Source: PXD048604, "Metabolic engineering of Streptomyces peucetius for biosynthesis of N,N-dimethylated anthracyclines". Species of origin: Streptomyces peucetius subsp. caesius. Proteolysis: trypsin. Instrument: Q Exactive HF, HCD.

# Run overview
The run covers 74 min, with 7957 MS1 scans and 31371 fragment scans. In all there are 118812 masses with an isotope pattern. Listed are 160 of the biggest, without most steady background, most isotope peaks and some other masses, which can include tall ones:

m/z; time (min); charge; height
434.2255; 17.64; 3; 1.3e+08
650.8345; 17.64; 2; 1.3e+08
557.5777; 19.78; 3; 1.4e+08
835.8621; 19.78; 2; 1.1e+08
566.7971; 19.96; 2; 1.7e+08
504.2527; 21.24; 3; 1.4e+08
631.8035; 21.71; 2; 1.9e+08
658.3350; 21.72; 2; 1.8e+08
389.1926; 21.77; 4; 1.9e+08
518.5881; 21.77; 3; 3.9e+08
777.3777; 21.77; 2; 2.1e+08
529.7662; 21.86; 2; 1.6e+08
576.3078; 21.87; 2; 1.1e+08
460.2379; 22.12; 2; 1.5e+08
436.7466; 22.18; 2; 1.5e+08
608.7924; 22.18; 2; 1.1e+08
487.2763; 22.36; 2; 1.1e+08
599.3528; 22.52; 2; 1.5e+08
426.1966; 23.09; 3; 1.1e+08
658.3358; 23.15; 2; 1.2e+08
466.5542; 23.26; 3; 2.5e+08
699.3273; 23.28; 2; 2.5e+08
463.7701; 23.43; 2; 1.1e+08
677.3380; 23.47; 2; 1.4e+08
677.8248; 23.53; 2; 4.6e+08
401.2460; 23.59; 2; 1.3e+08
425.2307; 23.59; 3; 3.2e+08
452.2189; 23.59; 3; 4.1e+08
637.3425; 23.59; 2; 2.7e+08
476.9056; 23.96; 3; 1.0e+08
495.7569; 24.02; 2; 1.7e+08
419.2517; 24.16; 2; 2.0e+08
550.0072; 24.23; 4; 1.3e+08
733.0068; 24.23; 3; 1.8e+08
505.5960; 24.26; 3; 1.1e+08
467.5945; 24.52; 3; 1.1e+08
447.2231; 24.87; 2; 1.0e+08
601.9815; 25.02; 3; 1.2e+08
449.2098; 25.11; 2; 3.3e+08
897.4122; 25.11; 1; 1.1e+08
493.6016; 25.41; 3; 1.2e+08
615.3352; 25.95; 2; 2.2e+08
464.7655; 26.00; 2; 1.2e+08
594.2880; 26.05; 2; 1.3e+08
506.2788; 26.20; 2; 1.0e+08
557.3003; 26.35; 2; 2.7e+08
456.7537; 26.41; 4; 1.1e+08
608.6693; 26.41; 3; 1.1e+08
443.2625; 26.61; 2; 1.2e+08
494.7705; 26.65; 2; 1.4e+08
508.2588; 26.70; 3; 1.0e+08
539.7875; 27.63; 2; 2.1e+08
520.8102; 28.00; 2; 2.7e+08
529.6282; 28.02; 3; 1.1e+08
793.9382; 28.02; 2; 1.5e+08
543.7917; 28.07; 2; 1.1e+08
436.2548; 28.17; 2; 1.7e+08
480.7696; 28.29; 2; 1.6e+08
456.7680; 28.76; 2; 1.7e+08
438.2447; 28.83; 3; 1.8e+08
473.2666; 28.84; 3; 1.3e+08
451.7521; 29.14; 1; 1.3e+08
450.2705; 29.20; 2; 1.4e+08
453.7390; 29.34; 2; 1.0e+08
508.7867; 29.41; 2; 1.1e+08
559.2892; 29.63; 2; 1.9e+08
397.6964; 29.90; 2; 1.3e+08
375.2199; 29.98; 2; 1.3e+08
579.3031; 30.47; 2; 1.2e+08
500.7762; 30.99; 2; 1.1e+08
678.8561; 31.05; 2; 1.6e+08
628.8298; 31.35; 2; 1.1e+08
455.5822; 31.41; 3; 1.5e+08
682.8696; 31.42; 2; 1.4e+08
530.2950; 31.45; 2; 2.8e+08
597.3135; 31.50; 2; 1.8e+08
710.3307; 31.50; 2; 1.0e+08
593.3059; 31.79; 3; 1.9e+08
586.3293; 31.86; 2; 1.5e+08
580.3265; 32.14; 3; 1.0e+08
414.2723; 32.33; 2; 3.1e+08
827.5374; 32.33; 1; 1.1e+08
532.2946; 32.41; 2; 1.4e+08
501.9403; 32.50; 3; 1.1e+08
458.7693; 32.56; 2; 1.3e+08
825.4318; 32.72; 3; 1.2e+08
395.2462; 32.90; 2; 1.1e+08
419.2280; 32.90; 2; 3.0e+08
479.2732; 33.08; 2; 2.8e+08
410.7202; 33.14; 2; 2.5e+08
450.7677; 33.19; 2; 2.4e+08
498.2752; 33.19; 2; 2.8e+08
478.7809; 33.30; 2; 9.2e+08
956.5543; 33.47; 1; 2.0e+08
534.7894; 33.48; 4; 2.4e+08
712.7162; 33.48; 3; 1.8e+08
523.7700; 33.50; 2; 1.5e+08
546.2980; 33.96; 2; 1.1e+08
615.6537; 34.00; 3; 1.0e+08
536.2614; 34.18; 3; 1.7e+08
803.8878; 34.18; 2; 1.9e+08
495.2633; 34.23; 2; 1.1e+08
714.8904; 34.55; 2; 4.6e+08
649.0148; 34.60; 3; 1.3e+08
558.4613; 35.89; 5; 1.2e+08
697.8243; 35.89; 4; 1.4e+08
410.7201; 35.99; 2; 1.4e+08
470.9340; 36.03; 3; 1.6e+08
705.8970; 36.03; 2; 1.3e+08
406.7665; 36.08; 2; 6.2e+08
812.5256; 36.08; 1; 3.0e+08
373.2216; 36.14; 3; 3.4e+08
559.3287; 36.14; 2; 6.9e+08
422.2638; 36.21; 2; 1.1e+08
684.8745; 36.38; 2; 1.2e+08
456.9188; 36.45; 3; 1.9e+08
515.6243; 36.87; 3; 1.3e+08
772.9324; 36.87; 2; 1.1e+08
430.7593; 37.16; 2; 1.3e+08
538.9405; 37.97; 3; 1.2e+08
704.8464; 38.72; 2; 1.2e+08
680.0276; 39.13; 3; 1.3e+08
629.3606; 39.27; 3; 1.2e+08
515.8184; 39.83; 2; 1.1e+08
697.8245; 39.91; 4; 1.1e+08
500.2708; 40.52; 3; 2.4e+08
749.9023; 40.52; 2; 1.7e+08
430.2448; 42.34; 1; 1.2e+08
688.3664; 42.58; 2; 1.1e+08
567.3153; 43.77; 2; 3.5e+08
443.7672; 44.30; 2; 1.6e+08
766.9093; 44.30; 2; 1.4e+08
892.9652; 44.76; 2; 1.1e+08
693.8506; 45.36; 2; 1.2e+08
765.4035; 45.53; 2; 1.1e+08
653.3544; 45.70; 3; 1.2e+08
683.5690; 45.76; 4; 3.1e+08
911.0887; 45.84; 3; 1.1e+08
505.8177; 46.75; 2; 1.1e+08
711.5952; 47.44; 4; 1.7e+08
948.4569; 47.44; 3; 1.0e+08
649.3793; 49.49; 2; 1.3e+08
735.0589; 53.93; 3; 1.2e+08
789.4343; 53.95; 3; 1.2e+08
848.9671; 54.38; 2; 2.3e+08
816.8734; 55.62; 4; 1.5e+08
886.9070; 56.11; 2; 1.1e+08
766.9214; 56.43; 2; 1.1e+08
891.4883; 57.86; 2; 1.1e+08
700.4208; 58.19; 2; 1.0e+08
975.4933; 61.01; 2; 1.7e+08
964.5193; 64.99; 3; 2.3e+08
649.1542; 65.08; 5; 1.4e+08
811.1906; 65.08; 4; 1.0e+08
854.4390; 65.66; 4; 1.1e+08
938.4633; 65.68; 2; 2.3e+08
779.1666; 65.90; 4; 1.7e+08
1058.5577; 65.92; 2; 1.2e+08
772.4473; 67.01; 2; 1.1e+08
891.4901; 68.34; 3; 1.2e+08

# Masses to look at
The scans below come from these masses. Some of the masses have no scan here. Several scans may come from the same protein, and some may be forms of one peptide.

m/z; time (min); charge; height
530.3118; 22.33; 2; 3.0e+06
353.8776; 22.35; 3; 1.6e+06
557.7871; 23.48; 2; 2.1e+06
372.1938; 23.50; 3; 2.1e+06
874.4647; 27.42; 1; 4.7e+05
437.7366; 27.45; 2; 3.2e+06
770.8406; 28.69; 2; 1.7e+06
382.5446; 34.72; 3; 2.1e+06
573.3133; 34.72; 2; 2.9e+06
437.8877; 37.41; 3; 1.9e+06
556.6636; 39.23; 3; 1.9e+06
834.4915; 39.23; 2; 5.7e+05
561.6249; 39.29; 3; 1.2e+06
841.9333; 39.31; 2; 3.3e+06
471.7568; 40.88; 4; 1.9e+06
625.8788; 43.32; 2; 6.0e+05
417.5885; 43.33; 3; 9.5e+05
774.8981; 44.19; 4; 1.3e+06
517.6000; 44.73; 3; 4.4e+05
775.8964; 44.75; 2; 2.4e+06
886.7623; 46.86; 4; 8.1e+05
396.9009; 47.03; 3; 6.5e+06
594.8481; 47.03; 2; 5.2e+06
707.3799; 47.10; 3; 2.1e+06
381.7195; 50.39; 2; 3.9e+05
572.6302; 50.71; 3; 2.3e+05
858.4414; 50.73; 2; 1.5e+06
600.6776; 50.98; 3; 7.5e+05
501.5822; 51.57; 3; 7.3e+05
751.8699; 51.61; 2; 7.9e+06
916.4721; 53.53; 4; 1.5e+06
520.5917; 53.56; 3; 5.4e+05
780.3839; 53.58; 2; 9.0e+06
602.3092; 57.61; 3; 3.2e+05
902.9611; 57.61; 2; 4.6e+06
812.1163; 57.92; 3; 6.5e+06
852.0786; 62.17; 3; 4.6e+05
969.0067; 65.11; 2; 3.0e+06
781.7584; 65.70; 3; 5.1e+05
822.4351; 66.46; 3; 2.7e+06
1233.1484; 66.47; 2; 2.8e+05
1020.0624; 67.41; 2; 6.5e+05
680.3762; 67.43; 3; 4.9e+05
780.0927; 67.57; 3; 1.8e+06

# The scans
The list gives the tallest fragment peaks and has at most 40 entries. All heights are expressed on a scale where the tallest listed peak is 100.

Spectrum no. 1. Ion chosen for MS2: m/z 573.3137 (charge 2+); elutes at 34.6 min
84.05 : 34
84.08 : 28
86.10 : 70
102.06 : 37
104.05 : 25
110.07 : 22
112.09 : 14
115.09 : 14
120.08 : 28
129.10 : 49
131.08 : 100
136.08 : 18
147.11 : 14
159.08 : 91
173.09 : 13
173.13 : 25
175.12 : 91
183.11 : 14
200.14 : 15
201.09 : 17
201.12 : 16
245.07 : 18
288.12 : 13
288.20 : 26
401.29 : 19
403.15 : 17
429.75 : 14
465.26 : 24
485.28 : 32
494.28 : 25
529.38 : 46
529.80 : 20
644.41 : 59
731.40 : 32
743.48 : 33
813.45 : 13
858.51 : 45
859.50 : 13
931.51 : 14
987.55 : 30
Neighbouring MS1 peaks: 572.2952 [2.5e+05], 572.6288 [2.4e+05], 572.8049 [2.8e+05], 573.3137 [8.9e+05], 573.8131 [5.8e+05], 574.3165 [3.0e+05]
Candidate: SAEDVDKLLR
How sure: 99%
From: Imidazole glycerol phosphate synthase subunit HisF (hisF, A0ABY6I3N0)
Marked peaks:
84.05,imm E-H2O
84.08,imm K-NH3
86.10,imm L/I
102.06,imm E
112.09,imm R-NH3
131.08,a2
159.08,b2
173.09,int AE-CO
175.12,y1
201.09,int AE
245.07,int ED
288.12,b3
288.20,y2
401.29,y3
403.15,b4
429.75,y7++
485.28,y8-H2O++
494.28,y8++
529.38,y4
529.80,y9++
644.41,y5
743.48,y6
858.51,y7
987.55,y8

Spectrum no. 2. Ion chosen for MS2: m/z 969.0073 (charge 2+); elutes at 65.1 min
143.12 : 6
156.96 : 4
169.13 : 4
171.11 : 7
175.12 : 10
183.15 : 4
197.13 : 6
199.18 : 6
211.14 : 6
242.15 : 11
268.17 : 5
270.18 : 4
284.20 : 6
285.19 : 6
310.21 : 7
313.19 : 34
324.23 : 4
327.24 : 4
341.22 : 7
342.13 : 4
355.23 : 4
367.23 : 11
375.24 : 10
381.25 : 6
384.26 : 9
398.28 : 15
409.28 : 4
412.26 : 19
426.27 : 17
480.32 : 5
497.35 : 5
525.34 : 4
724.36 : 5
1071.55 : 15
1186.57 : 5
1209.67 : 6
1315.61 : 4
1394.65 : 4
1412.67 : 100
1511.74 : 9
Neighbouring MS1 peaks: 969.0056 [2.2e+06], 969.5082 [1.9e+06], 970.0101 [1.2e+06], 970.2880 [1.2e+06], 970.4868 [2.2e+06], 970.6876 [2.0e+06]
Candidate: AAIGLVPEDSFLFSDTVR
How sure: 99%
Marked peaks:
143.12,int IG-CO
169.13,int VP-CO
171.11,int IG
175.12,y1
197.13,int VP
242.15,int AIG
270.18,int GLV
284.20,int IGL
285.19,a4
310.21,int LVP
313.19,b4
342.13,int PED
355.23,int AIGL
367.23,int GLVP
375.24,y3
398.28,a5
426.27,b5
497.35,a6
525.34,b6
724.36,y6
1071.55,y9
1186.57,y10
1315.61,y11
1394.65,y12-H2O
1412.67,y12
1511.74,y13

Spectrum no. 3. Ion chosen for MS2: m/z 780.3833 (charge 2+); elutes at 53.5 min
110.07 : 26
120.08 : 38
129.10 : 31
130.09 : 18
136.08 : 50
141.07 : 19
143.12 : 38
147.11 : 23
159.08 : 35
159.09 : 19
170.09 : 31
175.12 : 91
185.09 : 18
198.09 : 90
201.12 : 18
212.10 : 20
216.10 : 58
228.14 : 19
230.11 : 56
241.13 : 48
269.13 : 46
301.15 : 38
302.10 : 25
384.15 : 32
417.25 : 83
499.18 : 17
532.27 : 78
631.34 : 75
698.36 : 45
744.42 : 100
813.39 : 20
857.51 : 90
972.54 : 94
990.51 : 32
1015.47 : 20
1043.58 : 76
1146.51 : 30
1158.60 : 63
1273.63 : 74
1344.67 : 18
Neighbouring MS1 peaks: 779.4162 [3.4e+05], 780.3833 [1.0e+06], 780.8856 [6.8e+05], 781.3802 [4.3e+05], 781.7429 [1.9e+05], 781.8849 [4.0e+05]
Candidate: GGTADDADLLVDLER
How sure: 99%
Marked peaks:
141.07,int GT-H2O
159.08,int GT
175.12,y1
198.09,b3-H2O
212.10,int GTA-H2O
216.10,b3
230.11,int GTA
269.13,b4-H2O
302.10,int ADD
384.15,b5-H2O
417.25,y3
499.18,b6-H2O
532.27,y4
631.34,y5
744.42,y6
857.51,y7
972.54,y8
1043.58,y9
1158.60,y10
1273.63,y11
1344.67,y12

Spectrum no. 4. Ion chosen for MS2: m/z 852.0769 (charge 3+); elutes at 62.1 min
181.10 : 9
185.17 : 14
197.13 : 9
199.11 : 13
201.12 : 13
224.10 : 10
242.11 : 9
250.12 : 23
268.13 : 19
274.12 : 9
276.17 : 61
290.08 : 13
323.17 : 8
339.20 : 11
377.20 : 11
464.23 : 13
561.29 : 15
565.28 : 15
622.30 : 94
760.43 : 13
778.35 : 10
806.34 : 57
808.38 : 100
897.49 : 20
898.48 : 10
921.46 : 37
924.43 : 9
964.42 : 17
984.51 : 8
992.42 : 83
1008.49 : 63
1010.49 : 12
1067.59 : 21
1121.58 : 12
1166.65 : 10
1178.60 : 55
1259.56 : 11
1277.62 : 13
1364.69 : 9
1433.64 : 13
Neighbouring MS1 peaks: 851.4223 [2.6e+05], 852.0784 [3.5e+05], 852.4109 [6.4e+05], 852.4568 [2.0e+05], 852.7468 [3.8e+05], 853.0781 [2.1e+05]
Candidate: YRADNGEWPTSVGLSLWGTSAMR
How sure: 99%
Marked peaks:
181.10,int PT-H2O
199.11,int PT
201.12,int LS
224.10,y4-NH3++
377.20,y3
464.23,y4
561.29,y10++
565.28,y5
622.30,y6
778.35,a7
806.34,b7
808.38,y7
921.46,y8
964.42,a8
992.42,b8
1008.49,y9
1121.58,y10
1178.60,y11
1277.62,precursor++
1364.69,y13
1433.64,b13

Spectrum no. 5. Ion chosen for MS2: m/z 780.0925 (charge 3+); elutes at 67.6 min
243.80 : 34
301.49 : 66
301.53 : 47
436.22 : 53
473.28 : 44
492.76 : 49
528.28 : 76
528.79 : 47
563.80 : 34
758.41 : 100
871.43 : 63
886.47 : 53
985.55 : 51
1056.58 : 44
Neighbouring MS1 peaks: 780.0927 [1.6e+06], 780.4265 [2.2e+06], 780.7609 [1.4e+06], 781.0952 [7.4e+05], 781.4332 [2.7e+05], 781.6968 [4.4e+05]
Candidate: GVPC(+57.02)LTTVQALAAAVQGIDALNR
How sure: 60%
Marked peaks:
473.28,y4
528.79,y10++
758.41,y7
886.47,y8
1056.58,y10

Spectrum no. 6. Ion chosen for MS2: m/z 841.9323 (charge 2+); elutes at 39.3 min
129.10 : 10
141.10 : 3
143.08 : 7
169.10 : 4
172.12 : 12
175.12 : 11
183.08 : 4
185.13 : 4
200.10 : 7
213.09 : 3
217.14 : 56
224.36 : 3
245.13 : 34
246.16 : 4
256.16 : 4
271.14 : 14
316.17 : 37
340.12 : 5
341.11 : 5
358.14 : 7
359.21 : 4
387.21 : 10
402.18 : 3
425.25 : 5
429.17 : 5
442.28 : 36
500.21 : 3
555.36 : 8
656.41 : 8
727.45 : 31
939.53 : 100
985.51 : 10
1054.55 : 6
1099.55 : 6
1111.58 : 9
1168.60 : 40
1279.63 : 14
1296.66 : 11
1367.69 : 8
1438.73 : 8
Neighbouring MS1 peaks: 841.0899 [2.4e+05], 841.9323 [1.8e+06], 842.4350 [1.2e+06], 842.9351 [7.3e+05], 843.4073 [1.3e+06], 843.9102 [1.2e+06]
Candidate: MIAAQGGDPDATLPVAR
How sure: 99%
From: Thymidine phosphorylase (OGH68_22840, A0ABY6IDU4)
Marked peaks:
143.08,int AA
175.12,y1
185.13,int IA
200.10,int AQ
213.09,int DP
217.14,a2
245.13,b2
246.16,y2
256.16,int IAA
271.14,int AAQ
316.17,b3
358.14,int QGGD
359.21,a4
387.21,b4
425.25,y4-NH3
442.28,y4
555.36,y5
656.41,y6
727.45,y7
939.53,y9
1054.55,y10
1111.58,y11
1168.60,y12
1279.63,y13-NH3
1296.66,y13
1367.69,y14
1438.73,y15

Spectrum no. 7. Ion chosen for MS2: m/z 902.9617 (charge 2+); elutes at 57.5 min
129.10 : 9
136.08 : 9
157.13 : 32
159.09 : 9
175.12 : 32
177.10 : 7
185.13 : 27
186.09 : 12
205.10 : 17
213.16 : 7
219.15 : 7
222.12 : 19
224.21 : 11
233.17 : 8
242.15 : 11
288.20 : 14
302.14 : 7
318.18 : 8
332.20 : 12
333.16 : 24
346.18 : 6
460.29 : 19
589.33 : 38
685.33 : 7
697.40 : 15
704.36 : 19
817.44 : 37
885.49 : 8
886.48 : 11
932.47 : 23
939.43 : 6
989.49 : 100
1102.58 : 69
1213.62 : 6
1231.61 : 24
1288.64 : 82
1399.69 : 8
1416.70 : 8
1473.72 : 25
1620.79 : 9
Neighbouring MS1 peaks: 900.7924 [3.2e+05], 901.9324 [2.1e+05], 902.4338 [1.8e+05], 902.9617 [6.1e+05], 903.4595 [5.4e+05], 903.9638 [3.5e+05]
Candidate: ALFGQGELGDLDEATLR
How sure: 99%
Marked peaks:
157.13,a2
175.12,y1
177.10,int FG-CO
185.13,b2
186.09,int GQ
205.10,int FG
288.20,y2
302.14,int EAT
318.18,int LFG
332.20,b3
333.16,int FGQ
460.29,y4
589.33,y5
685.33,b7-H2O
704.36,y6
817.44,y7
932.47,y8
989.49,y9
1102.58,y10
1213.62,y11-H2O
1231.61,y11
1288.64,y12
1399.69,y13-NH3
1416.70,y13
1473.72,y14
1620.79,y15

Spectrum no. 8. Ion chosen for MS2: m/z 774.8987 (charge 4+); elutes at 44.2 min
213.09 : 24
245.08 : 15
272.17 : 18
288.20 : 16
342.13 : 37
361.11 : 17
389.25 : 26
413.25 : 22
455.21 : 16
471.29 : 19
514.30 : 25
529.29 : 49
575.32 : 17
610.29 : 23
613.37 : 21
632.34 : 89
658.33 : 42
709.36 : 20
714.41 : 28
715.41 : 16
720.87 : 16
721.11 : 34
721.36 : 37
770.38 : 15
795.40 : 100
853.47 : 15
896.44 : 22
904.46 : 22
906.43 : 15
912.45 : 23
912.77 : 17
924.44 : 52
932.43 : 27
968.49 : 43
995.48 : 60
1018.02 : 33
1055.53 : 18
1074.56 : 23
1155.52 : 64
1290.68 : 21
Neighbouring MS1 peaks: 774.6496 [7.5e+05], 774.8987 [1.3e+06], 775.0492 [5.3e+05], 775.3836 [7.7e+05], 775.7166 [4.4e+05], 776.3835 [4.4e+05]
Candidate: TLKQDETMLVQSGRPVGVMQTHEWAPR at M+2
How sure: 90%
From: Urocanate hydratase (hutU, A0ABY6I677)
Marked peaks:
272.17,y2
471.29,b4
529.29,y4
658.33,y5
720.87,y25++++
721.11,y25++++ M+1
721.36,y25++++ M+2
795.40,y6
896.44,y7
904.46,y16++
968.49,y17++
1018.02,y18++
1074.56,y19++

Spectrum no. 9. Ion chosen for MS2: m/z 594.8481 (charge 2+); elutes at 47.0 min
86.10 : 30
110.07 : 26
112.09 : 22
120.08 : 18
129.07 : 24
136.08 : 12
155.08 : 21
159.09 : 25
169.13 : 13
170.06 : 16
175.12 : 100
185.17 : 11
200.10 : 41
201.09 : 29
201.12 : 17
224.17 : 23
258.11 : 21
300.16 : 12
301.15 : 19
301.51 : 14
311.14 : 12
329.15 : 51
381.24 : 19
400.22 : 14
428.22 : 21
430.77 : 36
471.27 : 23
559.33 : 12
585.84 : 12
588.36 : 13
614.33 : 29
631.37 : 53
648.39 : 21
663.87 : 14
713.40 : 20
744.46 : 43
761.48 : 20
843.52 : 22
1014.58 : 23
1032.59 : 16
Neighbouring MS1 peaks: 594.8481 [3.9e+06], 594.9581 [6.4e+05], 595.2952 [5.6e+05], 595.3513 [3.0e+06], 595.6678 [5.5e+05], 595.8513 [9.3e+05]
Candidate: AGAEVLGFLRR
How sure: 99%
Marked peaks:
86.10,imm L/I
112.09,imm R-NH3
120.08,imm F
129.07,b2
175.12,y1
200.10,b3
201.09,int AE
258.11,int GAE
300.16,int AEV
301.15,a4
311.14,b4-H2O
329.15,b4
381.24,y6++
400.22,a5
428.22,b5
430.77,y7++
559.33,y10++
585.84,precursor-H2O++
631.37,y5-NH3
648.39,y5
744.46,y6-NH3
761.48,y6
843.52,y7-NH3
1014.58,b10

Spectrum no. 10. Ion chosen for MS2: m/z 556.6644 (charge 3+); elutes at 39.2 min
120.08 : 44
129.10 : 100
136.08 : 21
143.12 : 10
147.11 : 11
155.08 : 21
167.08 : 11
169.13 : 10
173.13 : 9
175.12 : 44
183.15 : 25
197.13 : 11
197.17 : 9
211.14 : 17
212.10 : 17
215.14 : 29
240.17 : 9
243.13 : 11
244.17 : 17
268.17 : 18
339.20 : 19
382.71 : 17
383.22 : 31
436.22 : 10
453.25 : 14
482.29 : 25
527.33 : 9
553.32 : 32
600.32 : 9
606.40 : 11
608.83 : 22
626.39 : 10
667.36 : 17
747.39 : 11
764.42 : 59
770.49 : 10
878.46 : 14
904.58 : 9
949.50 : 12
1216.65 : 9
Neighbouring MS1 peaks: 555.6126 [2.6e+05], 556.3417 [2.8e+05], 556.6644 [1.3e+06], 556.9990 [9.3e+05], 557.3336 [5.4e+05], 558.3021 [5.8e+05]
Candidate: KLPLPGIANPNAVAHR
How sure: 99%
From: Glycerol-3-phosphate dehydrogenase/oxidase (OGH68_06955, A0ABY6I2M0)
Marked peaks:
155.08,int PG
175.12,y1
183.15,int LP-CO
211.14,int LP
212.10,int NP
268.17,int LPG
339.20,int PGIA
382.71,y7++
383.22,y3
453.25,int PGIAN
482.29,y4
553.32,y5
600.32,y12-NH3++
606.40,b6
608.83,y12++
667.36,y6
747.39,y7-NH3
764.42,y7
878.46,y8
949.50,y9
1216.65,y12

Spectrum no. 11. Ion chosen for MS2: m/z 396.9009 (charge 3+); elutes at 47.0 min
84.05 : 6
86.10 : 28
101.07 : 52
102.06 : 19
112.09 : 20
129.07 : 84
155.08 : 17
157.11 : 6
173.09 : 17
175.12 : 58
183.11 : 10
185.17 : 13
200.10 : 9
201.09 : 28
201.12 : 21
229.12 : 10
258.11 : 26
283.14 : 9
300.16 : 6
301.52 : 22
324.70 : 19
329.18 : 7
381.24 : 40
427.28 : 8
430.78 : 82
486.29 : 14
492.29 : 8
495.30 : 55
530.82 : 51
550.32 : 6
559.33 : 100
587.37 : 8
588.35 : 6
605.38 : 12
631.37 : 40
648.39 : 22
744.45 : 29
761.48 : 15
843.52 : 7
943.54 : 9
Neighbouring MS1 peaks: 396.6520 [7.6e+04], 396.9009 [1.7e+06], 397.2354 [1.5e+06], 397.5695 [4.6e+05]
The same neutral mass as scan 9, in a different charge state and at about the same time. Shared peaks include that scan's b2, b3, y1, y5, y6, y6++, y7++ and y10++.
Candidate: AGAEVLGFLRR
How sure: 99%
Marked peaks:
84.05,imm E-H2O
86.10,imm L/I
101.07,a2
102.06,imm E
112.09,imm R-NH3
129.07,b2
157.11,y1-H2O
173.09,int AE-CO
175.12,y1
200.10,b3
201.09,int AE
201.12,int EV-CO
229.12,int EV
258.11,int GAE
300.16,int AEV
324.70,y5++
381.24,y6++
430.78,y7++
486.29,y8-H2O++
495.30,y8++
530.82,y9++
550.32,y10-H2O++
559.33,y10++
631.37,y5-NH3
648.39,y5
744.45,y6-NH3
761.48,y6
843.52,y7-NH3

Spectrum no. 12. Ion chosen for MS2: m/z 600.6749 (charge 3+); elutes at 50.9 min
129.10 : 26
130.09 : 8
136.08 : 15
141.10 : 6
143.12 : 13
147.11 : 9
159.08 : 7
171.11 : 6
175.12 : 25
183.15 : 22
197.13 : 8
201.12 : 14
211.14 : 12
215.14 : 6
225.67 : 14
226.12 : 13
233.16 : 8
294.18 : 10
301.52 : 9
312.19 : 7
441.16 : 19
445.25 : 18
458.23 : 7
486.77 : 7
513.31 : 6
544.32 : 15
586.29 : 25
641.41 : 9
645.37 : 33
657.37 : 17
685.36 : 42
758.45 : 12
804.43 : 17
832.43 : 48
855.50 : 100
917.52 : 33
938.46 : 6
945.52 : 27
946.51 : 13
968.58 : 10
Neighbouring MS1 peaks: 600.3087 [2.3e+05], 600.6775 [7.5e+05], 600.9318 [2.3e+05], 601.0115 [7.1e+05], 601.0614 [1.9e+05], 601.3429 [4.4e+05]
Candidate: RTAEQVFIPLTVGGGVR
How sure: 99%
From: Imidazole glycerol phosphate synthase subunit HisF (hisF, A0ABY6I3N0)
Marked peaks:
175.12,y1
183.15,int IP-CO
197.13,int LT-H2O
201.12,int TV
211.14,int IP
215.14,int LT
294.18,int PLT-H2O
312.19,int PLT
445.25,y5
458.23,b4
544.32,y6
586.29,b5
645.37,y7
657.37,a6
685.36,b6
758.45,y8
804.43,a7
832.43,b7
855.50,y9
917.52,a8
945.52,b8
968.58,y10

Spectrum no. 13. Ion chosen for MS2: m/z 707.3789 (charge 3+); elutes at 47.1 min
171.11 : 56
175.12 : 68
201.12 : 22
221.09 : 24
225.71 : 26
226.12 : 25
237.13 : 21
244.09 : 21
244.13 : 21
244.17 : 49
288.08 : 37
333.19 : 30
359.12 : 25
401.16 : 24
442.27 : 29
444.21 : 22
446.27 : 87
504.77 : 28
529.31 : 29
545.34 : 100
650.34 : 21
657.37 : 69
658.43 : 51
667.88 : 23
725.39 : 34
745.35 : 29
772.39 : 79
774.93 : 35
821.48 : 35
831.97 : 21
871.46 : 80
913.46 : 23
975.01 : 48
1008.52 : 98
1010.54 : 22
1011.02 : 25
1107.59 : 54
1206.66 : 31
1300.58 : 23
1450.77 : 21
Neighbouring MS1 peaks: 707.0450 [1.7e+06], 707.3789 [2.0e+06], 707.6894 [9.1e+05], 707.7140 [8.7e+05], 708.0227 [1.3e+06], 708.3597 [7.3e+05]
Candidate: VAGDDLVDKVVHVDQSPIGR at M+1
How sure: 99%
Marked peaks:
171.11,b2
175.12,y1
237.13,int VH
244.09,int DQ
244.13,int DK
288.08,int GDD
359.12,int AGDD
442.27,y4
504.77,y9++
529.31,y5
650.34,y18+++
657.37,y6
667.88,y12++
725.39,y13++
772.39,y7
774.93,y14++
871.46,y8
913.46,b9
975.01,y18++
1008.52,y9
1010.54,y19++
1107.59,y10
1206.66,y11

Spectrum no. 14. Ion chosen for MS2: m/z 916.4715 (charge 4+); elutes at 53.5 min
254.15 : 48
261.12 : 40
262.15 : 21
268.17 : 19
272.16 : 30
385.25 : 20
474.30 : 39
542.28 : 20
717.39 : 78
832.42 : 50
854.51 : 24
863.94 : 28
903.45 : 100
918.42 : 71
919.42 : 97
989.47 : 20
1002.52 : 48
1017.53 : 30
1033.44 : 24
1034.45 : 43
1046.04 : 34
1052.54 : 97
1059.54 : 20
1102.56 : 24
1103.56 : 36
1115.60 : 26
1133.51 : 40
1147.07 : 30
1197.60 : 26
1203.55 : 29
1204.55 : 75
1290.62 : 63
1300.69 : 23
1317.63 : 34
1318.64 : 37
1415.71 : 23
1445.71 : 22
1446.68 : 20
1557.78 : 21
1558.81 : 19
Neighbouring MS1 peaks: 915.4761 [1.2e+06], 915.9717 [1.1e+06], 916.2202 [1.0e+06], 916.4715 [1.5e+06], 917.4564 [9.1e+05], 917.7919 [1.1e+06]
Candidate: LEEAVKAFEASDPAVPYVSNKDGQIVADGADVISR at M+2
How sure: 90%
Marked peaks:
261.12,int PY
262.15,y2
268.17,int PAV
474.30,y4
542.28,b5
717.39,y7
832.42,y8
863.94,y17-H2O++
903.45,y9
1002.52,y10
1017.53,b9
1052.54,y20++
1115.60,y11
1290.62,b12
1300.69,y13
1415.71,y14
1557.78,b15

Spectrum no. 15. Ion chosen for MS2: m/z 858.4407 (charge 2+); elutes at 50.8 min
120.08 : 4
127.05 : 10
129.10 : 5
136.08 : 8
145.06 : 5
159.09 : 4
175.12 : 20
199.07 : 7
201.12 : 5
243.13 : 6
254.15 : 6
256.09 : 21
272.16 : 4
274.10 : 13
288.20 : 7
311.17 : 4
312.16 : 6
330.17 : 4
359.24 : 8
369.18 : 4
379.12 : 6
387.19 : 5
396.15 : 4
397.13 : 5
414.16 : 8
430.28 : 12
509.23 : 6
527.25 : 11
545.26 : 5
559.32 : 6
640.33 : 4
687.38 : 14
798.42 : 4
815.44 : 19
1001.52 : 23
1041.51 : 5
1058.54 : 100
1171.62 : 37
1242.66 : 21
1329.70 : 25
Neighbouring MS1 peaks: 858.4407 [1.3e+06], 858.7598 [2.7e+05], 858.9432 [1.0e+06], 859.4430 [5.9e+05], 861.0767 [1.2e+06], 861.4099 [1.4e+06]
Candidate: GSELSALGWQQEAALR
How sure: 99%
From: Urocanate hydratase (hutU, A0ABY6I677)
Marked peaks:
127.05,b2-H2O
145.06,b2
159.09,imm W
175.12,y1
201.12,int LS
243.13,int EL
254.15,int LSA-H2O
256.09,b3-H2O
272.16,int LSA
274.10,b3
288.20,y2
312.16,int SEL-H2O
330.17,int SEL
359.24,y3
369.18,b4-H2O
387.19,b4
430.28,y4
527.25,b6-H2O
545.26,b6
559.32,y5
640.33,b7-H2O
687.38,y6
815.44,y7
1001.52,y8
1041.51,y9-NH3
1058.54,y9
1171.62,y10
1242.66,y11
1329.70,y12

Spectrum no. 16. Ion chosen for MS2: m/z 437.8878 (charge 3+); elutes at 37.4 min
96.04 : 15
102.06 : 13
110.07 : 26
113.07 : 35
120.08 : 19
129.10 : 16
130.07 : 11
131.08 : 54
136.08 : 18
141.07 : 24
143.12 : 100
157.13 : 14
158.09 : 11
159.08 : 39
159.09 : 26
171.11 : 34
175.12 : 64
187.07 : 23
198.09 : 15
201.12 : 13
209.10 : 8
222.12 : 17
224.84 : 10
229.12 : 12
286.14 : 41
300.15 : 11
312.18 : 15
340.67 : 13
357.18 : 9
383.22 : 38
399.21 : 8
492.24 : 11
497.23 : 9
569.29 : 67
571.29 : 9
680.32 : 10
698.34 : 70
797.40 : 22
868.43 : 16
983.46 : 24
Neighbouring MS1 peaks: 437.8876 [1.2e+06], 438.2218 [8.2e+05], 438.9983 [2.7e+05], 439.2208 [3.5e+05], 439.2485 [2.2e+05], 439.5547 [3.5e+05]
Candidate: GTGIDAVEWAHR
How sure: 99%
From: Imidazole glycerol phosphate synthase subunit HisF (hisF, A0ABY6I3N0)
Marked peaks:
102.06,imm E
110.07,imm H
131.08,a2
141.07,b2-H2O
143.12,int GI-CO
158.09,y1-NH3
159.08,b2
159.09,imm W
171.11,int GI
175.12,y1
187.07,int DA
198.09,b3-H2O
201.12,int ID-CO
209.10,int AH
229.12,int ID
286.14,int GID
300.15,int IDA
312.18,y2
340.67,y5-H2O++
357.18,int GIDA
383.22,y3
399.21,y6++
492.24,y8++
497.23,b6-H2O
569.29,y4
680.32,y5-H2O
698.34,y5
797.40,y6
868.43,y7
983.46,y8

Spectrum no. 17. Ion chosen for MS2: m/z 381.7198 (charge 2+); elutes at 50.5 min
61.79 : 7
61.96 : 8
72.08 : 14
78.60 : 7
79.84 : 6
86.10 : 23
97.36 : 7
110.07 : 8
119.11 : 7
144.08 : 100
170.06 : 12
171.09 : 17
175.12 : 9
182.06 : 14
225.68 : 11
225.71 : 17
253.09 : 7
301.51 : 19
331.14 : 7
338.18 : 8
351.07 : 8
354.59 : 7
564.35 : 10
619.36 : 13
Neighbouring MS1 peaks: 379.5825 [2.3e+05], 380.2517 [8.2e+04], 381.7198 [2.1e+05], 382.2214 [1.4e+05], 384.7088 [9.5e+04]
Candidate: no reliable match

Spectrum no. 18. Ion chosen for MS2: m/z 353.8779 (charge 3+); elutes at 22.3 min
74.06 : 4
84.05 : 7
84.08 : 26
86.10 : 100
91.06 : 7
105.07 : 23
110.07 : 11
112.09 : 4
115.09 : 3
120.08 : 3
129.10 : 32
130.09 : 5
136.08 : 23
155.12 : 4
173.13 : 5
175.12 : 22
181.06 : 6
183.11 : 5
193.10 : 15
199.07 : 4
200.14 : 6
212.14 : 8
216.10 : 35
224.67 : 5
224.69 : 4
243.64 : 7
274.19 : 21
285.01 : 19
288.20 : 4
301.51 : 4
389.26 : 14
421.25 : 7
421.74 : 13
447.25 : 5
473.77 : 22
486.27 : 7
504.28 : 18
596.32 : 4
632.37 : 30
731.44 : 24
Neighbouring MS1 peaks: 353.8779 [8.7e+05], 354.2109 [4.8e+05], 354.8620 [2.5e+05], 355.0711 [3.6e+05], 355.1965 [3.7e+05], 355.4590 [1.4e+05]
Candidate: ISQVKDTLR
How sure: 99%
From: Imidazole glycerol phosphate synthase subunit HisF (hisF, A0ABY6I3N0)
Marked peaks:
74.06,imm T
84.05,imm Q-NH3
84.08,imm K-NH3
86.10,imm L/I
112.09,imm R-NH3
173.13,a2
175.12,y1
183.11,b2-H2O
216.10,int SQ
243.64,y4-H2O++
288.20,y2
389.26,y3
421.25,y7-H2O++
421.74,y7-NH3++
473.77,y8++
486.27,y4-H2O
504.28,y4
632.37,y5
731.44,y6

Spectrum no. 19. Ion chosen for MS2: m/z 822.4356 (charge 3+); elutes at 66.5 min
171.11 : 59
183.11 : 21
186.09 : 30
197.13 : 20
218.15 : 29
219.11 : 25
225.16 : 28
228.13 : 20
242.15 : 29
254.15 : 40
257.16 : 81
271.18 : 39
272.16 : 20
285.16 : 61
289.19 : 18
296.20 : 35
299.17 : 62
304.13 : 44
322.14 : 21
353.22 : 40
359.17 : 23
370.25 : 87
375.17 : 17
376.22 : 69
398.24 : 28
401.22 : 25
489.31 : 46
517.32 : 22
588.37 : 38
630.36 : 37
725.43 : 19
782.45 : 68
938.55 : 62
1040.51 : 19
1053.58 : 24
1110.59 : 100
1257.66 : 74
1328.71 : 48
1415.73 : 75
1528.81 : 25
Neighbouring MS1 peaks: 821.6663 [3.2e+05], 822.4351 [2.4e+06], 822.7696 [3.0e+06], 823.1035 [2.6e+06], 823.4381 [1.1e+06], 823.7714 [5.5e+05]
Candidate: LGAGVFAYSALSAFGDGVGHVISAAK
How sure: 99%
From: Glycerol-3-phosphate dehydrogenase/oxidase (OGH68_06955, A0ABY6I2M0)
Marked peaks:
171.11,b2
186.09,int GAG
218.15,y2
219.11,int FA
228.13,int AGV
242.15,b3
271.18,y3-H2O
272.16,y3-NH3
285.16,int GAGV
289.19,y3
299.17,b4
304.13,int AYS-H2O
322.14,int AYS
370.25,a5
376.22,y4
398.24,b5
489.31,y5
588.37,y6
725.43,y7
782.45,y8
938.55,y10
1053.58,y11
1110.59,y12
1257.66,y13
1328.71,y14
1415.73,y15
1528.81,y16

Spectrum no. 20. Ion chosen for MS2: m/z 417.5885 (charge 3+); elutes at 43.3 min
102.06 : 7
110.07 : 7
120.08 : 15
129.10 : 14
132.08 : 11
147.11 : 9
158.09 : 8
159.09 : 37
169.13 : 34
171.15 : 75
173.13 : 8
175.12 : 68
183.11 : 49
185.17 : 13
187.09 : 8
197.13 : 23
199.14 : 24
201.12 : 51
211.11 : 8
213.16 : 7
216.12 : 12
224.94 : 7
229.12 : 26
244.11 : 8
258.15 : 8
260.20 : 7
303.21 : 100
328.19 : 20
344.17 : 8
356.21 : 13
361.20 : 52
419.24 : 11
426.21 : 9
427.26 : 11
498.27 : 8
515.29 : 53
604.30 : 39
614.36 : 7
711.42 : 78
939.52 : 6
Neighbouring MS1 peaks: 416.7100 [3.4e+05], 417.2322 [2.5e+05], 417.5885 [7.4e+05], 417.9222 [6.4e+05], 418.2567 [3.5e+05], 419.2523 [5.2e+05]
Candidate: VVLDIPVPDKR
How sure: 99%
Marked peaks:
158.09,y1-NH3
169.13,int PV-CO
171.15,a2
175.12,y1
185.17,int VL-CO
197.13,int PV
199.14,b2
201.12,int LD-CO
213.16,int VL
229.12,int LD
258.15,y4++
303.21,y2
328.19,int VLD
356.21,y6++
498.27,y4-NH3
515.29,y4
614.36,y5
711.42,y6
939.52,y8

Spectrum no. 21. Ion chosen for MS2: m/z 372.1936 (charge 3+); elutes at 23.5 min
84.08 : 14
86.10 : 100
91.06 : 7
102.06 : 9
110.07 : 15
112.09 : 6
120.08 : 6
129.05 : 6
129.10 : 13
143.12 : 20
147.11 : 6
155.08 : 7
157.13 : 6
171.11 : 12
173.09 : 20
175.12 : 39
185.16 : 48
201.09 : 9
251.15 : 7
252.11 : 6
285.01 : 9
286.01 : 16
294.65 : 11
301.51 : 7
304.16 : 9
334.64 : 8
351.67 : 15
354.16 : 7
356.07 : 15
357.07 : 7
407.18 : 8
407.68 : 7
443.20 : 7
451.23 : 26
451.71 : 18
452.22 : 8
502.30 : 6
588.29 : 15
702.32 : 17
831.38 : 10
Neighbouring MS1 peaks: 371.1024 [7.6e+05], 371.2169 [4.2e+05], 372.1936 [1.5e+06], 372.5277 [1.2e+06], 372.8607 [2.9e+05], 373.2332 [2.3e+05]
Candidate: LVAENHFER
How sure: 99%
From: Glycerol-3-phosphate dehydrogenase/oxidase (OGH68_06955, A0ABY6I2M0)
Marked peaks:
86.10,imm L/I
102.06,imm E
110.07,imm H
112.09,imm R-NH3
120.08,imm F
143.12,int VA-CO
171.11,int VA
173.09,int AE-CO
175.12,y1
185.16,a2
201.09,int AE
252.11,int NH
294.65,y4++
304.16,y2
351.67,y5++
407.18,y6-H2O++
407.68,y6-NH3++
443.20,y7-NH3++
451.23,y3
451.71,y7++
588.29,y4
702.32,y5
831.38,y6

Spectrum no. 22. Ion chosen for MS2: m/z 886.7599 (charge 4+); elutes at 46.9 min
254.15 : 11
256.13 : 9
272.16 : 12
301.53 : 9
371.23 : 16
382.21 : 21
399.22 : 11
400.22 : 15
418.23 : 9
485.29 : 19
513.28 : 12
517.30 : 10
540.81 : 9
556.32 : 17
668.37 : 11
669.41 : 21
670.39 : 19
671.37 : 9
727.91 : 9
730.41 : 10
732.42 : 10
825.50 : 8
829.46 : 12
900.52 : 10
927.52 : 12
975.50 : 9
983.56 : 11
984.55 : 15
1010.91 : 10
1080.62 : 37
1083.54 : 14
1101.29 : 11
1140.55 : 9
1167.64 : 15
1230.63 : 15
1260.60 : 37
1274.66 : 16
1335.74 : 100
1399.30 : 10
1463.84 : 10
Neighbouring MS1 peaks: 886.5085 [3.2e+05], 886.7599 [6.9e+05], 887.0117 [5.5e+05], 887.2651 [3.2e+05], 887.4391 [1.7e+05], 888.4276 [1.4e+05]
Candidate: IQGTIPHPIQGEK(+58.01)AAGVVLLKPASPGTGVIAGGPVR
How sure: 30%
Marked peaks:
254.15,int GPV
256.13,int PAS
272.16,int GTI
371.23,int TGVI
382.21,b4-H2O
400.22,b4
485.29,y5
540.81,y12++
556.32,y6
668.37,y15++
669.41,y7
732.42,y16++
825.50,y9
983.56,y11
984.55,b19++
1080.62,y12
1167.64,y13
1335.74,y15
1399.30,y29++
1463.84,y16

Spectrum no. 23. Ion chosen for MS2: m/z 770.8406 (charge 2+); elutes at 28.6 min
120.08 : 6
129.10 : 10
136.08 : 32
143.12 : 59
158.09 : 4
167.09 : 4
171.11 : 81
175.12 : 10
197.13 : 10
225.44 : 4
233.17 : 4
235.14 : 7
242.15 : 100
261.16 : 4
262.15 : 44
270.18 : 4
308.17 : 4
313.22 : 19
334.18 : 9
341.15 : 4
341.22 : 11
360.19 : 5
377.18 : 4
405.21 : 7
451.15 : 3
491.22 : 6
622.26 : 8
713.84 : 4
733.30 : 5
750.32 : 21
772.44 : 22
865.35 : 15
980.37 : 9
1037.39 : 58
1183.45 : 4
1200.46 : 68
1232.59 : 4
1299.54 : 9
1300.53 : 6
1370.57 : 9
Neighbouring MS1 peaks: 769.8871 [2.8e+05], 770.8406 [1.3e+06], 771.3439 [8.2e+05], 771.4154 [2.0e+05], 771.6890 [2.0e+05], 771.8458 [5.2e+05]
Candidate: AVAVYGDDQMNDSR
How sure: 99%
From: Glycerol-3-phosphate dehydrogenase/oxidase (OGH68_06955, A0ABY6I2M0)
Marked peaks:
136.08,imm Y
143.12,a2
158.09,y1-NH3
171.11,b2
175.12,y1
242.15,b3
262.15,y2
270.18,int VAV
313.22,a4
334.18,int AVY
341.22,b4
377.18,y3
451.15,int YGDD
491.22,y4
622.26,y5
733.30,y6-NH3
750.32,y6
865.35,y7
980.37,y8
1037.39,y9
1200.46,y10
1299.54,y11
1370.57,y12

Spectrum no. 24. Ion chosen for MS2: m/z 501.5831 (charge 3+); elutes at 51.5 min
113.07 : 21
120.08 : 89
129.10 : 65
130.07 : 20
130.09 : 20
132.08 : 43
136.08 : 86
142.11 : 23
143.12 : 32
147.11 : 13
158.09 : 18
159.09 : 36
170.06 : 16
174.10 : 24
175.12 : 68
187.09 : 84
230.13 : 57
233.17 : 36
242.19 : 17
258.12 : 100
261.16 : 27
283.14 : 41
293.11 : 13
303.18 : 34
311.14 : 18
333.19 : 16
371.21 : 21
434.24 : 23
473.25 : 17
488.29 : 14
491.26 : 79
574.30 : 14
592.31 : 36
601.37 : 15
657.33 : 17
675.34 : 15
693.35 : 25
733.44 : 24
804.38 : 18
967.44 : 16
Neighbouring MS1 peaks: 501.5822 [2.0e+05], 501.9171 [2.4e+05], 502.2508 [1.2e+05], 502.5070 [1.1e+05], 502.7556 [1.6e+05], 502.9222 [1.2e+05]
Candidate: AWIFYETTGTTGR
How sure: 99%
Marked peaks:
120.08,imm F
136.08,imm Y
158.09,y1-NH3
159.09,imm W
175.12,y1
230.13,a2
233.17,int IF-CO
258.12,b2
261.16,int IF
283.14,int FY-CO
293.11,int YE
311.14,int FY
333.19,y3
371.21,b3
434.24,y4
473.25,y5-H2O
491.26,y5
574.30,y6-H2O
592.31,y6
675.34,y7-H2O
693.35,y7
804.38,y8-H2O

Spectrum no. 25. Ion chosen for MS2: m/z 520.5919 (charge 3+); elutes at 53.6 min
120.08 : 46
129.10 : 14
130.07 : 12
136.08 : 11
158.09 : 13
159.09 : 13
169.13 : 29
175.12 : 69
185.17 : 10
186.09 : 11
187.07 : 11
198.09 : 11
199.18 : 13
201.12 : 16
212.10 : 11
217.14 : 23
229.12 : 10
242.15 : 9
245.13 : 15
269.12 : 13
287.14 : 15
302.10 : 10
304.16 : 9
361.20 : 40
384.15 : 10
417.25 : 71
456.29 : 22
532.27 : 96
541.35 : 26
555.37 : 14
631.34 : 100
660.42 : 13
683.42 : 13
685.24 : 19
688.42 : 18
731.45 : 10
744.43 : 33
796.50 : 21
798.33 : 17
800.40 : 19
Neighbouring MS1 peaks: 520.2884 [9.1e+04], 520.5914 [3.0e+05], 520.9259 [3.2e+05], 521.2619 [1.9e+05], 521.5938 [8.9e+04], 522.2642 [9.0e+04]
The same neutral mass as scan 3, at another charge and at about the same time. Recurring here: that scan's y1, y3, y4, y5 and y6.
Candidate: GGTADDADLLVDLER
How sure: 99%
Marked peaks:
158.09,y1-NH3
175.12,y1
187.07,int AD
198.09,b3-H2O
201.12,int DL-CO
229.12,int DL
269.12,b4-H2O
287.14,b4
302.10,int ADD
304.16,y2
384.15,b5-H2O
417.25,y3
532.27,y4
631.34,y5
685.24,b8-H2O
744.43,y6
798.33,b9-H2O

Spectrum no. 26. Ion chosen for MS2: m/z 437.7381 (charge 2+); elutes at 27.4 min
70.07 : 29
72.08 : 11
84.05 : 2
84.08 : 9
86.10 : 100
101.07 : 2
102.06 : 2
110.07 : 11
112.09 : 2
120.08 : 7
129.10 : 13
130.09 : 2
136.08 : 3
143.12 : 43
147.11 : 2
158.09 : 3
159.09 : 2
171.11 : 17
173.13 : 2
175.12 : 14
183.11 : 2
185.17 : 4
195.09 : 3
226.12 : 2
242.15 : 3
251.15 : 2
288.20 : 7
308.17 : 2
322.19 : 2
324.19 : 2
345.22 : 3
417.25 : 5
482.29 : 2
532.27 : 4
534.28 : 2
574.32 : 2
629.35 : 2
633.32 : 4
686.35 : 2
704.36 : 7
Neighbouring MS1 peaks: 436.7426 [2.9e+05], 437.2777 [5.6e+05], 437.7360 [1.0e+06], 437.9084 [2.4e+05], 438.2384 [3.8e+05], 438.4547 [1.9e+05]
Candidate: GLATDEIR
How sure: 99%
From: Glycerol-3-phosphate dehydrogenase/oxidase (OGH68_06955, A0ABY6I2M0)
Marked peaks:
84.05,imm E-H2O
86.10,imm L/I
102.06,imm E
112.09,imm R-NH3
143.12,a2
158.09,y1-NH3
171.11,b2
175.12,y1
242.15,b3
288.20,y2
417.25,y3
532.27,y4
633.32,y5
686.35,y6-H2O
704.36,y6

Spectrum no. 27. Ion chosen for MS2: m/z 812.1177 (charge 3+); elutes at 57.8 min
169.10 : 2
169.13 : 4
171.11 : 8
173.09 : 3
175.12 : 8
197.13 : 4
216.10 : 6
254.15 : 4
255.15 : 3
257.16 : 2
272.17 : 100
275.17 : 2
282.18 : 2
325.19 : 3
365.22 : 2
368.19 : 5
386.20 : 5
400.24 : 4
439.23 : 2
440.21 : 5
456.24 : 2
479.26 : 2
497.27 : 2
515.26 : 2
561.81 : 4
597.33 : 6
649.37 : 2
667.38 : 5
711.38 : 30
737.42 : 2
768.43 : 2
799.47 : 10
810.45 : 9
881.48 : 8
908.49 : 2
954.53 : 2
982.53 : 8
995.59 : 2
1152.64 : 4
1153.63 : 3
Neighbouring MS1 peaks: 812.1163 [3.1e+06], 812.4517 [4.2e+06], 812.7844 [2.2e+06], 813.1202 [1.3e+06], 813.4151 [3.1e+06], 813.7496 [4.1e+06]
Candidate: GLPPRQVMLINSEQQARLLDR
How sure: 55%
From: SURF1-like protein (OGH68_07965, A0ABY6I3J9), if the peptide is right
Marked peaks:
171.11,b2
175.12,y1
325.19,b6++
365.22,b4
386.20,y3-NH3
649.37,b6
982.53,y8-NH3

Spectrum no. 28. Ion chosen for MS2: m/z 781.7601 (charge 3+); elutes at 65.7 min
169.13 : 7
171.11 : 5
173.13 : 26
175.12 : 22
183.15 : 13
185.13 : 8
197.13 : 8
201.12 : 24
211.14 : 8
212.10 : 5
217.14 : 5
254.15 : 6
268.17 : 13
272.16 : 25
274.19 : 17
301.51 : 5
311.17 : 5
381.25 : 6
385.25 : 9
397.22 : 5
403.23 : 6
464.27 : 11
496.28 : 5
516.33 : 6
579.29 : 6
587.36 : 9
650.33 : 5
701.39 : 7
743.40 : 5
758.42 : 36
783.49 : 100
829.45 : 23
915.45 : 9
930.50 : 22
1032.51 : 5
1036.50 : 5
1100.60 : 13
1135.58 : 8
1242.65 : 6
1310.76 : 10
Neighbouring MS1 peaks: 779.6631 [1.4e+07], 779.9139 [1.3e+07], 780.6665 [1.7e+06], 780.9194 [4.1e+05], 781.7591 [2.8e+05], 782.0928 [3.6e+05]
Candidate: TVALLTDMSTPLGLTAGNALEVR
How sure: 99%
From: Thymidine phosphorylase (OGH68_22840, A0ABY6IDU4)
Marked peaks:
171.11,int VA
173.13,a2
175.12,y1
183.15,int PL-CO
185.13,int AL
201.12,b2
211.14,int PL
254.15,b3-H2O
268.17,int PLG
272.16,b3
274.19,y2
381.25,int PLGL
385.25,b4
403.23,y3
587.36,y5
701.39,y6
758.42,y7
829.45,y8
930.50,y9
1100.60,y11
1310.76,y13

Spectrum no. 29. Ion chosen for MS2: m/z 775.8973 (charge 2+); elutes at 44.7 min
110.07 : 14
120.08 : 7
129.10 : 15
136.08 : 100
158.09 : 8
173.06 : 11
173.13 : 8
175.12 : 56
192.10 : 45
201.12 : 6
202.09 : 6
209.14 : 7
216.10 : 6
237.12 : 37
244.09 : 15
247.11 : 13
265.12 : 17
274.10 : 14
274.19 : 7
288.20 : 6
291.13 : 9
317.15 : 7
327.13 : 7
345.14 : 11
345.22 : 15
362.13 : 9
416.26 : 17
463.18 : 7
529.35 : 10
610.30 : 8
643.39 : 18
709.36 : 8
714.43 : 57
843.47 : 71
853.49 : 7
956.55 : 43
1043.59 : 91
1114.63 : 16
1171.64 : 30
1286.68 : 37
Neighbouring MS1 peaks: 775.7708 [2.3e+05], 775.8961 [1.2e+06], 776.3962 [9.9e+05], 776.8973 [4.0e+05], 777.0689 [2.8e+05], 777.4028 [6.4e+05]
Candidate: YTDGASLEANLAAVR
How sure: 99%
Marked peaks:
136.08,imm Y
158.09,y1-NH3
173.06,int DG
173.13,int SL-CO
175.12,y1
201.12,int SL
216.10,int GAS
237.12,a2
244.09,int DGA
247.11,b2-H2O
265.12,b2
274.10,int TDG
274.19,y2
345.14,int TDGA
345.22,y3
362.13,b3-H2O
416.26,y4
529.35,y5
643.39,y6
714.43,y7
843.47,y8
956.55,y9
1043.59,y10
1114.63,y11
1171.64,y12
1286.68,y13

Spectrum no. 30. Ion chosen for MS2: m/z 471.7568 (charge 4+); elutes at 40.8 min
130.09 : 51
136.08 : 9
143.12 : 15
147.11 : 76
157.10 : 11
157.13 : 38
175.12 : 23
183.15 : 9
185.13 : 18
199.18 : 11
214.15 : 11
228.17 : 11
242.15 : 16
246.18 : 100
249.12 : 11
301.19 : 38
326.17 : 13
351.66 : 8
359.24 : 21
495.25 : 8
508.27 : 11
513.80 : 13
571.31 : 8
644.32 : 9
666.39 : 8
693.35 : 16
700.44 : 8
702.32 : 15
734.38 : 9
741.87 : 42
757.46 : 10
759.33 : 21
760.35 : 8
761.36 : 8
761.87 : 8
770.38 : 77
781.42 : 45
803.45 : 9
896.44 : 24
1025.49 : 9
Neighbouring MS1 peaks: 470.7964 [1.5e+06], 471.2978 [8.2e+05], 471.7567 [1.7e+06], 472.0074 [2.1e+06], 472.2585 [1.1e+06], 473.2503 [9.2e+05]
Candidate: none found

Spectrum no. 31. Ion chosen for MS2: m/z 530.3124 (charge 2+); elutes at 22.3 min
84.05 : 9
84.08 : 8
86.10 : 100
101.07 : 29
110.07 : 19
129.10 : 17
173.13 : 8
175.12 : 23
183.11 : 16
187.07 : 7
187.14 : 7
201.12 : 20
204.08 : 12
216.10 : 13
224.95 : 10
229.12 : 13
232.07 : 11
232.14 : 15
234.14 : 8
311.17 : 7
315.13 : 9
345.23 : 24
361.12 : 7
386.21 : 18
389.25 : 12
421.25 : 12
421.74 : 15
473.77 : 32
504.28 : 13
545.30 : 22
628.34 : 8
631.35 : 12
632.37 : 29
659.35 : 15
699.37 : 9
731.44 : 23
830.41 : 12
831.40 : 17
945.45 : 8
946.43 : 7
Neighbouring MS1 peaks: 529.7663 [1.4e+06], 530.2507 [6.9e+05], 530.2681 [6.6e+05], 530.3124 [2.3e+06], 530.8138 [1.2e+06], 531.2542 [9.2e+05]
The same neutral mass as scan 18, at another charge and at about the same time. Recurring here: that scan's y1, y3, y4, y5, y6 and y8++.
Candidate: ISQVKDTLR
How sure: 99%
From: Imidazole glycerol phosphate synthase subunit HisF (hisF, A0ABY6I3N0)
Marked peaks:
84.05,imm Q-NH3
84.08,imm K-NH3
86.10,imm L/I
101.07,imm Q
173.13,a2
175.12,y1
183.11,b2-H2O
201.12,b2
216.10,int SQ
311.17,b3-H2O
389.25,y3
421.25,y7-H2O++
421.74,y7-NH3++
473.77,y8++
504.28,y4
632.37,y5
731.44,y6
Probable second peptide in the scan: LDGNNAELGR (2+), giving b2 229.12, y2 232.14, y3 345.23, y5 545.30, y6 659.35, y8 830.41, y9 945.45

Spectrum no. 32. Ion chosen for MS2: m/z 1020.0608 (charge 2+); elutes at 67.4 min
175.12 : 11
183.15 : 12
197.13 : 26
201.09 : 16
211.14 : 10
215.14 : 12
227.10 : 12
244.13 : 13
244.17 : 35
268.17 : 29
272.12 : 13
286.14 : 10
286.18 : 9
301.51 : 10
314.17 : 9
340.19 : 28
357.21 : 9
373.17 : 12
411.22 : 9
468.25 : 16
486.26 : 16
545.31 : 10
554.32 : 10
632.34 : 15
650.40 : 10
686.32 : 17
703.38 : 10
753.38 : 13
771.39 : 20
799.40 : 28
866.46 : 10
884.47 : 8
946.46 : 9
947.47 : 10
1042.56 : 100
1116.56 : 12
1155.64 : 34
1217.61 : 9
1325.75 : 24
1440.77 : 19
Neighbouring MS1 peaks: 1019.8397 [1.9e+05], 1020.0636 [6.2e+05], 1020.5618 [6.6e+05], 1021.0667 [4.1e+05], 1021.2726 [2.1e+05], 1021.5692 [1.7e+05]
Candidate: LTAAELDGLLPELASGMLPK
How sure: 99%
Marked peaks:
183.15,int LP-CO
197.13,b2-H2O
201.09,int AE
211.14,int LP
215.14,b2
227.10,int PE
244.13,int TAA
244.17,y2
268.17,b3-H2O
272.12,int AAE
286.14,int LDG
286.18,b3
314.17,int AEL
340.19,int LPE
357.21,b4
373.17,int TAAE
411.22,int PELA
468.25,b5-H2O
486.26,b5
545.31,y5
632.34,y6
703.38,y7
753.38,b8-H2O
771.39,b8
866.46,b9-H2O
884.47,b9
1042.56,y10
1155.64,y11
1325.75,y13
1440.77,y14

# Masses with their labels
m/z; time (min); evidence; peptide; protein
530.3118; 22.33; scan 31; ISQVKDTLR; hisF
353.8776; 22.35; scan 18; ISQVKDTLR; hisF
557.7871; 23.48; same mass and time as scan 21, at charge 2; LVAENHFER; Glycerol-3-phosphate dehydrogenase/oxidase (A0ABY6I2M0)
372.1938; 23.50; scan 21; LVAENHFER; Glycerol-3-phosphate dehydrogenase/oxidase (A0ABY6I2M0)
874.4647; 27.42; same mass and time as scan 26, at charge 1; GLATDEIR; Glycerol-3-phosphate dehydrogenase/oxidase (A0ABY6I2M0)
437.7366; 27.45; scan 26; GLATDEIR; Glycerol-3-phosphate dehydrogenase/oxidase (A0ABY6I2M0)
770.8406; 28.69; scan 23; AVAVYGDDQMNDSR; Glycerol-3-phosphate dehydrogenase/oxidase (A0ABY6I2M0)
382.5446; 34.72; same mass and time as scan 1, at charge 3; SAEDVDKLLR; hisF
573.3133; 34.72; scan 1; SAEDVDKLLR; hisF
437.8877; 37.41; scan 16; GTGIDAVEWAHR; hisF
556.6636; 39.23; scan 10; KLPLPGIANPNAVAHR; Glycerol-3-phosphate dehydrogenase/oxidase (A0ABY6I2M0)
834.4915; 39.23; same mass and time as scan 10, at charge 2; KLPLPGIANPNAVAHR; Glycerol-3-phosphate dehydrogenase/oxidase (A0ABY6I2M0)
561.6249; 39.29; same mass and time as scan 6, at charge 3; MIAAQGGDPDATLPVAR; Thymidine phosphorylase (A0ABY6IDU4)
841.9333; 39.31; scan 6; MIAAQGGDPDATLPVAR; Thymidine phosphorylase (A0ABY6IDU4)
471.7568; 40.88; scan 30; unassigned; -
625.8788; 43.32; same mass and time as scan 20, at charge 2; VVLDIPVPDKR; -
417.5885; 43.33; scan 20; VVLDIPVPDKR; -
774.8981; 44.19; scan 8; TLKQDETMLVQSGRPVGVMQTHEWAPR at M+2; hutU
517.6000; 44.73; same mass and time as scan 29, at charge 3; YTDGASLEANLAAVR; -
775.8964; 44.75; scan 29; YTDGASLEANLAAVR; -
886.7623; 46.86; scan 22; IQGTIPHPIQGEK(+58.01)AAGVVLLKPASPGTGVIAGGPVR (only a guess); -
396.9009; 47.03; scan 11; AGAEVLGFLRR; -
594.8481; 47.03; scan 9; AGAEVLGFLRR; -
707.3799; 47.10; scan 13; VAGDDLVDKVVHVDQSPIGR at M+1; -
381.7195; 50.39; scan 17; unassigned; -
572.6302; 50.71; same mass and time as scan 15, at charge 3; GSELSALGWQQEAALR; hutU
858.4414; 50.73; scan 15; GSELSALGWQQEAALR; hutU
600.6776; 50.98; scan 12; RTAEQVFIPLTVGGGVR; hisF
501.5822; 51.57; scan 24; AWIFYETTGTTGR; -
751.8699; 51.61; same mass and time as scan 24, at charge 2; AWIFYETTGTTGR; -
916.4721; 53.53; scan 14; LEEAVKAFEASDPAVPYVSNKDGQIVADGADVISR at M+2; -
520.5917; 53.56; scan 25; GGTADDADLLVDLER; -
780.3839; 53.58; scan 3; GGTADDADLLVDLER; -
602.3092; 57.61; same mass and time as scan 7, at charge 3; ALFGQGELGDLDEATLR; -
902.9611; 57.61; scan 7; ALFGQGELGDLDEATLR; -
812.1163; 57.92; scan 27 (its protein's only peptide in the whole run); GLPPRQVMLINSEQQARLLDR (uncertain); SURF1-like protein (A0ABY6I3J9), if the peptide is right (rests on one peptide)
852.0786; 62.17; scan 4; YRADNGEWPTSVGLSLWGTSAMR; -
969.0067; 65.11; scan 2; AAIGLVPEDSFLFSDTVR; -
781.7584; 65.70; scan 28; TVALLTDMSTPLGLTAGNALEVR; Thymidine phosphorylase (A0ABY6IDU4)
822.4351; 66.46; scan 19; LGAGVFAYSALSAFGDGVGHVISAAK; Glycerol-3-phosphate dehydrogenase/oxidase (A0ABY6I2M0)
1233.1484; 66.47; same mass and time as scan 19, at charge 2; LGAGVFAYSALSAFGDGVGHVISAAK; Glycerol-3-phosphate dehydrogenase/oxidase (A0ABY6I2M0)
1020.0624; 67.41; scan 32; LTAAELDGLLPELASGMLPK; -
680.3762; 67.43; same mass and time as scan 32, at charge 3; LTAAELDGLLPELASGMLPK; -
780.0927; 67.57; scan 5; GVPC(+57.02)LTTVQALAAAVQGIDALNR (uncertain); -

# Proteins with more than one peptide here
- Scans 1, 12, 16, 18 and 31: 4 peptides of Imidazole glycerol phosphate synthase subunit HisF (hisF, A0ABY6I3N0). These scans cover residues 69-95, 150-161 and 236-244 of its 251 residues.
- Scans 6 and 28: 2 peptides of Thymidine phosphorylase (OGH68_22840, A0ABY6IDU4). These scans cover residues 232-254 and 306-322 of its 425 residues.
- Scans 8 and 15: 2 peptides of Urocanate hydratase (hutU, A0ABY6I677). These scans cover residues 12-27 and 69-95 of its 554 residues.
- Scans 10, 19, 21, 23 and 26: 5 peptides of Glycerol-3-phosphate dehydrogenase/oxidase (OGH68_06955, A0ABY6I2M0). These scans cover residues 99-107, 139-164, 179-192, 427-442 and 524-531 of its 541 residues.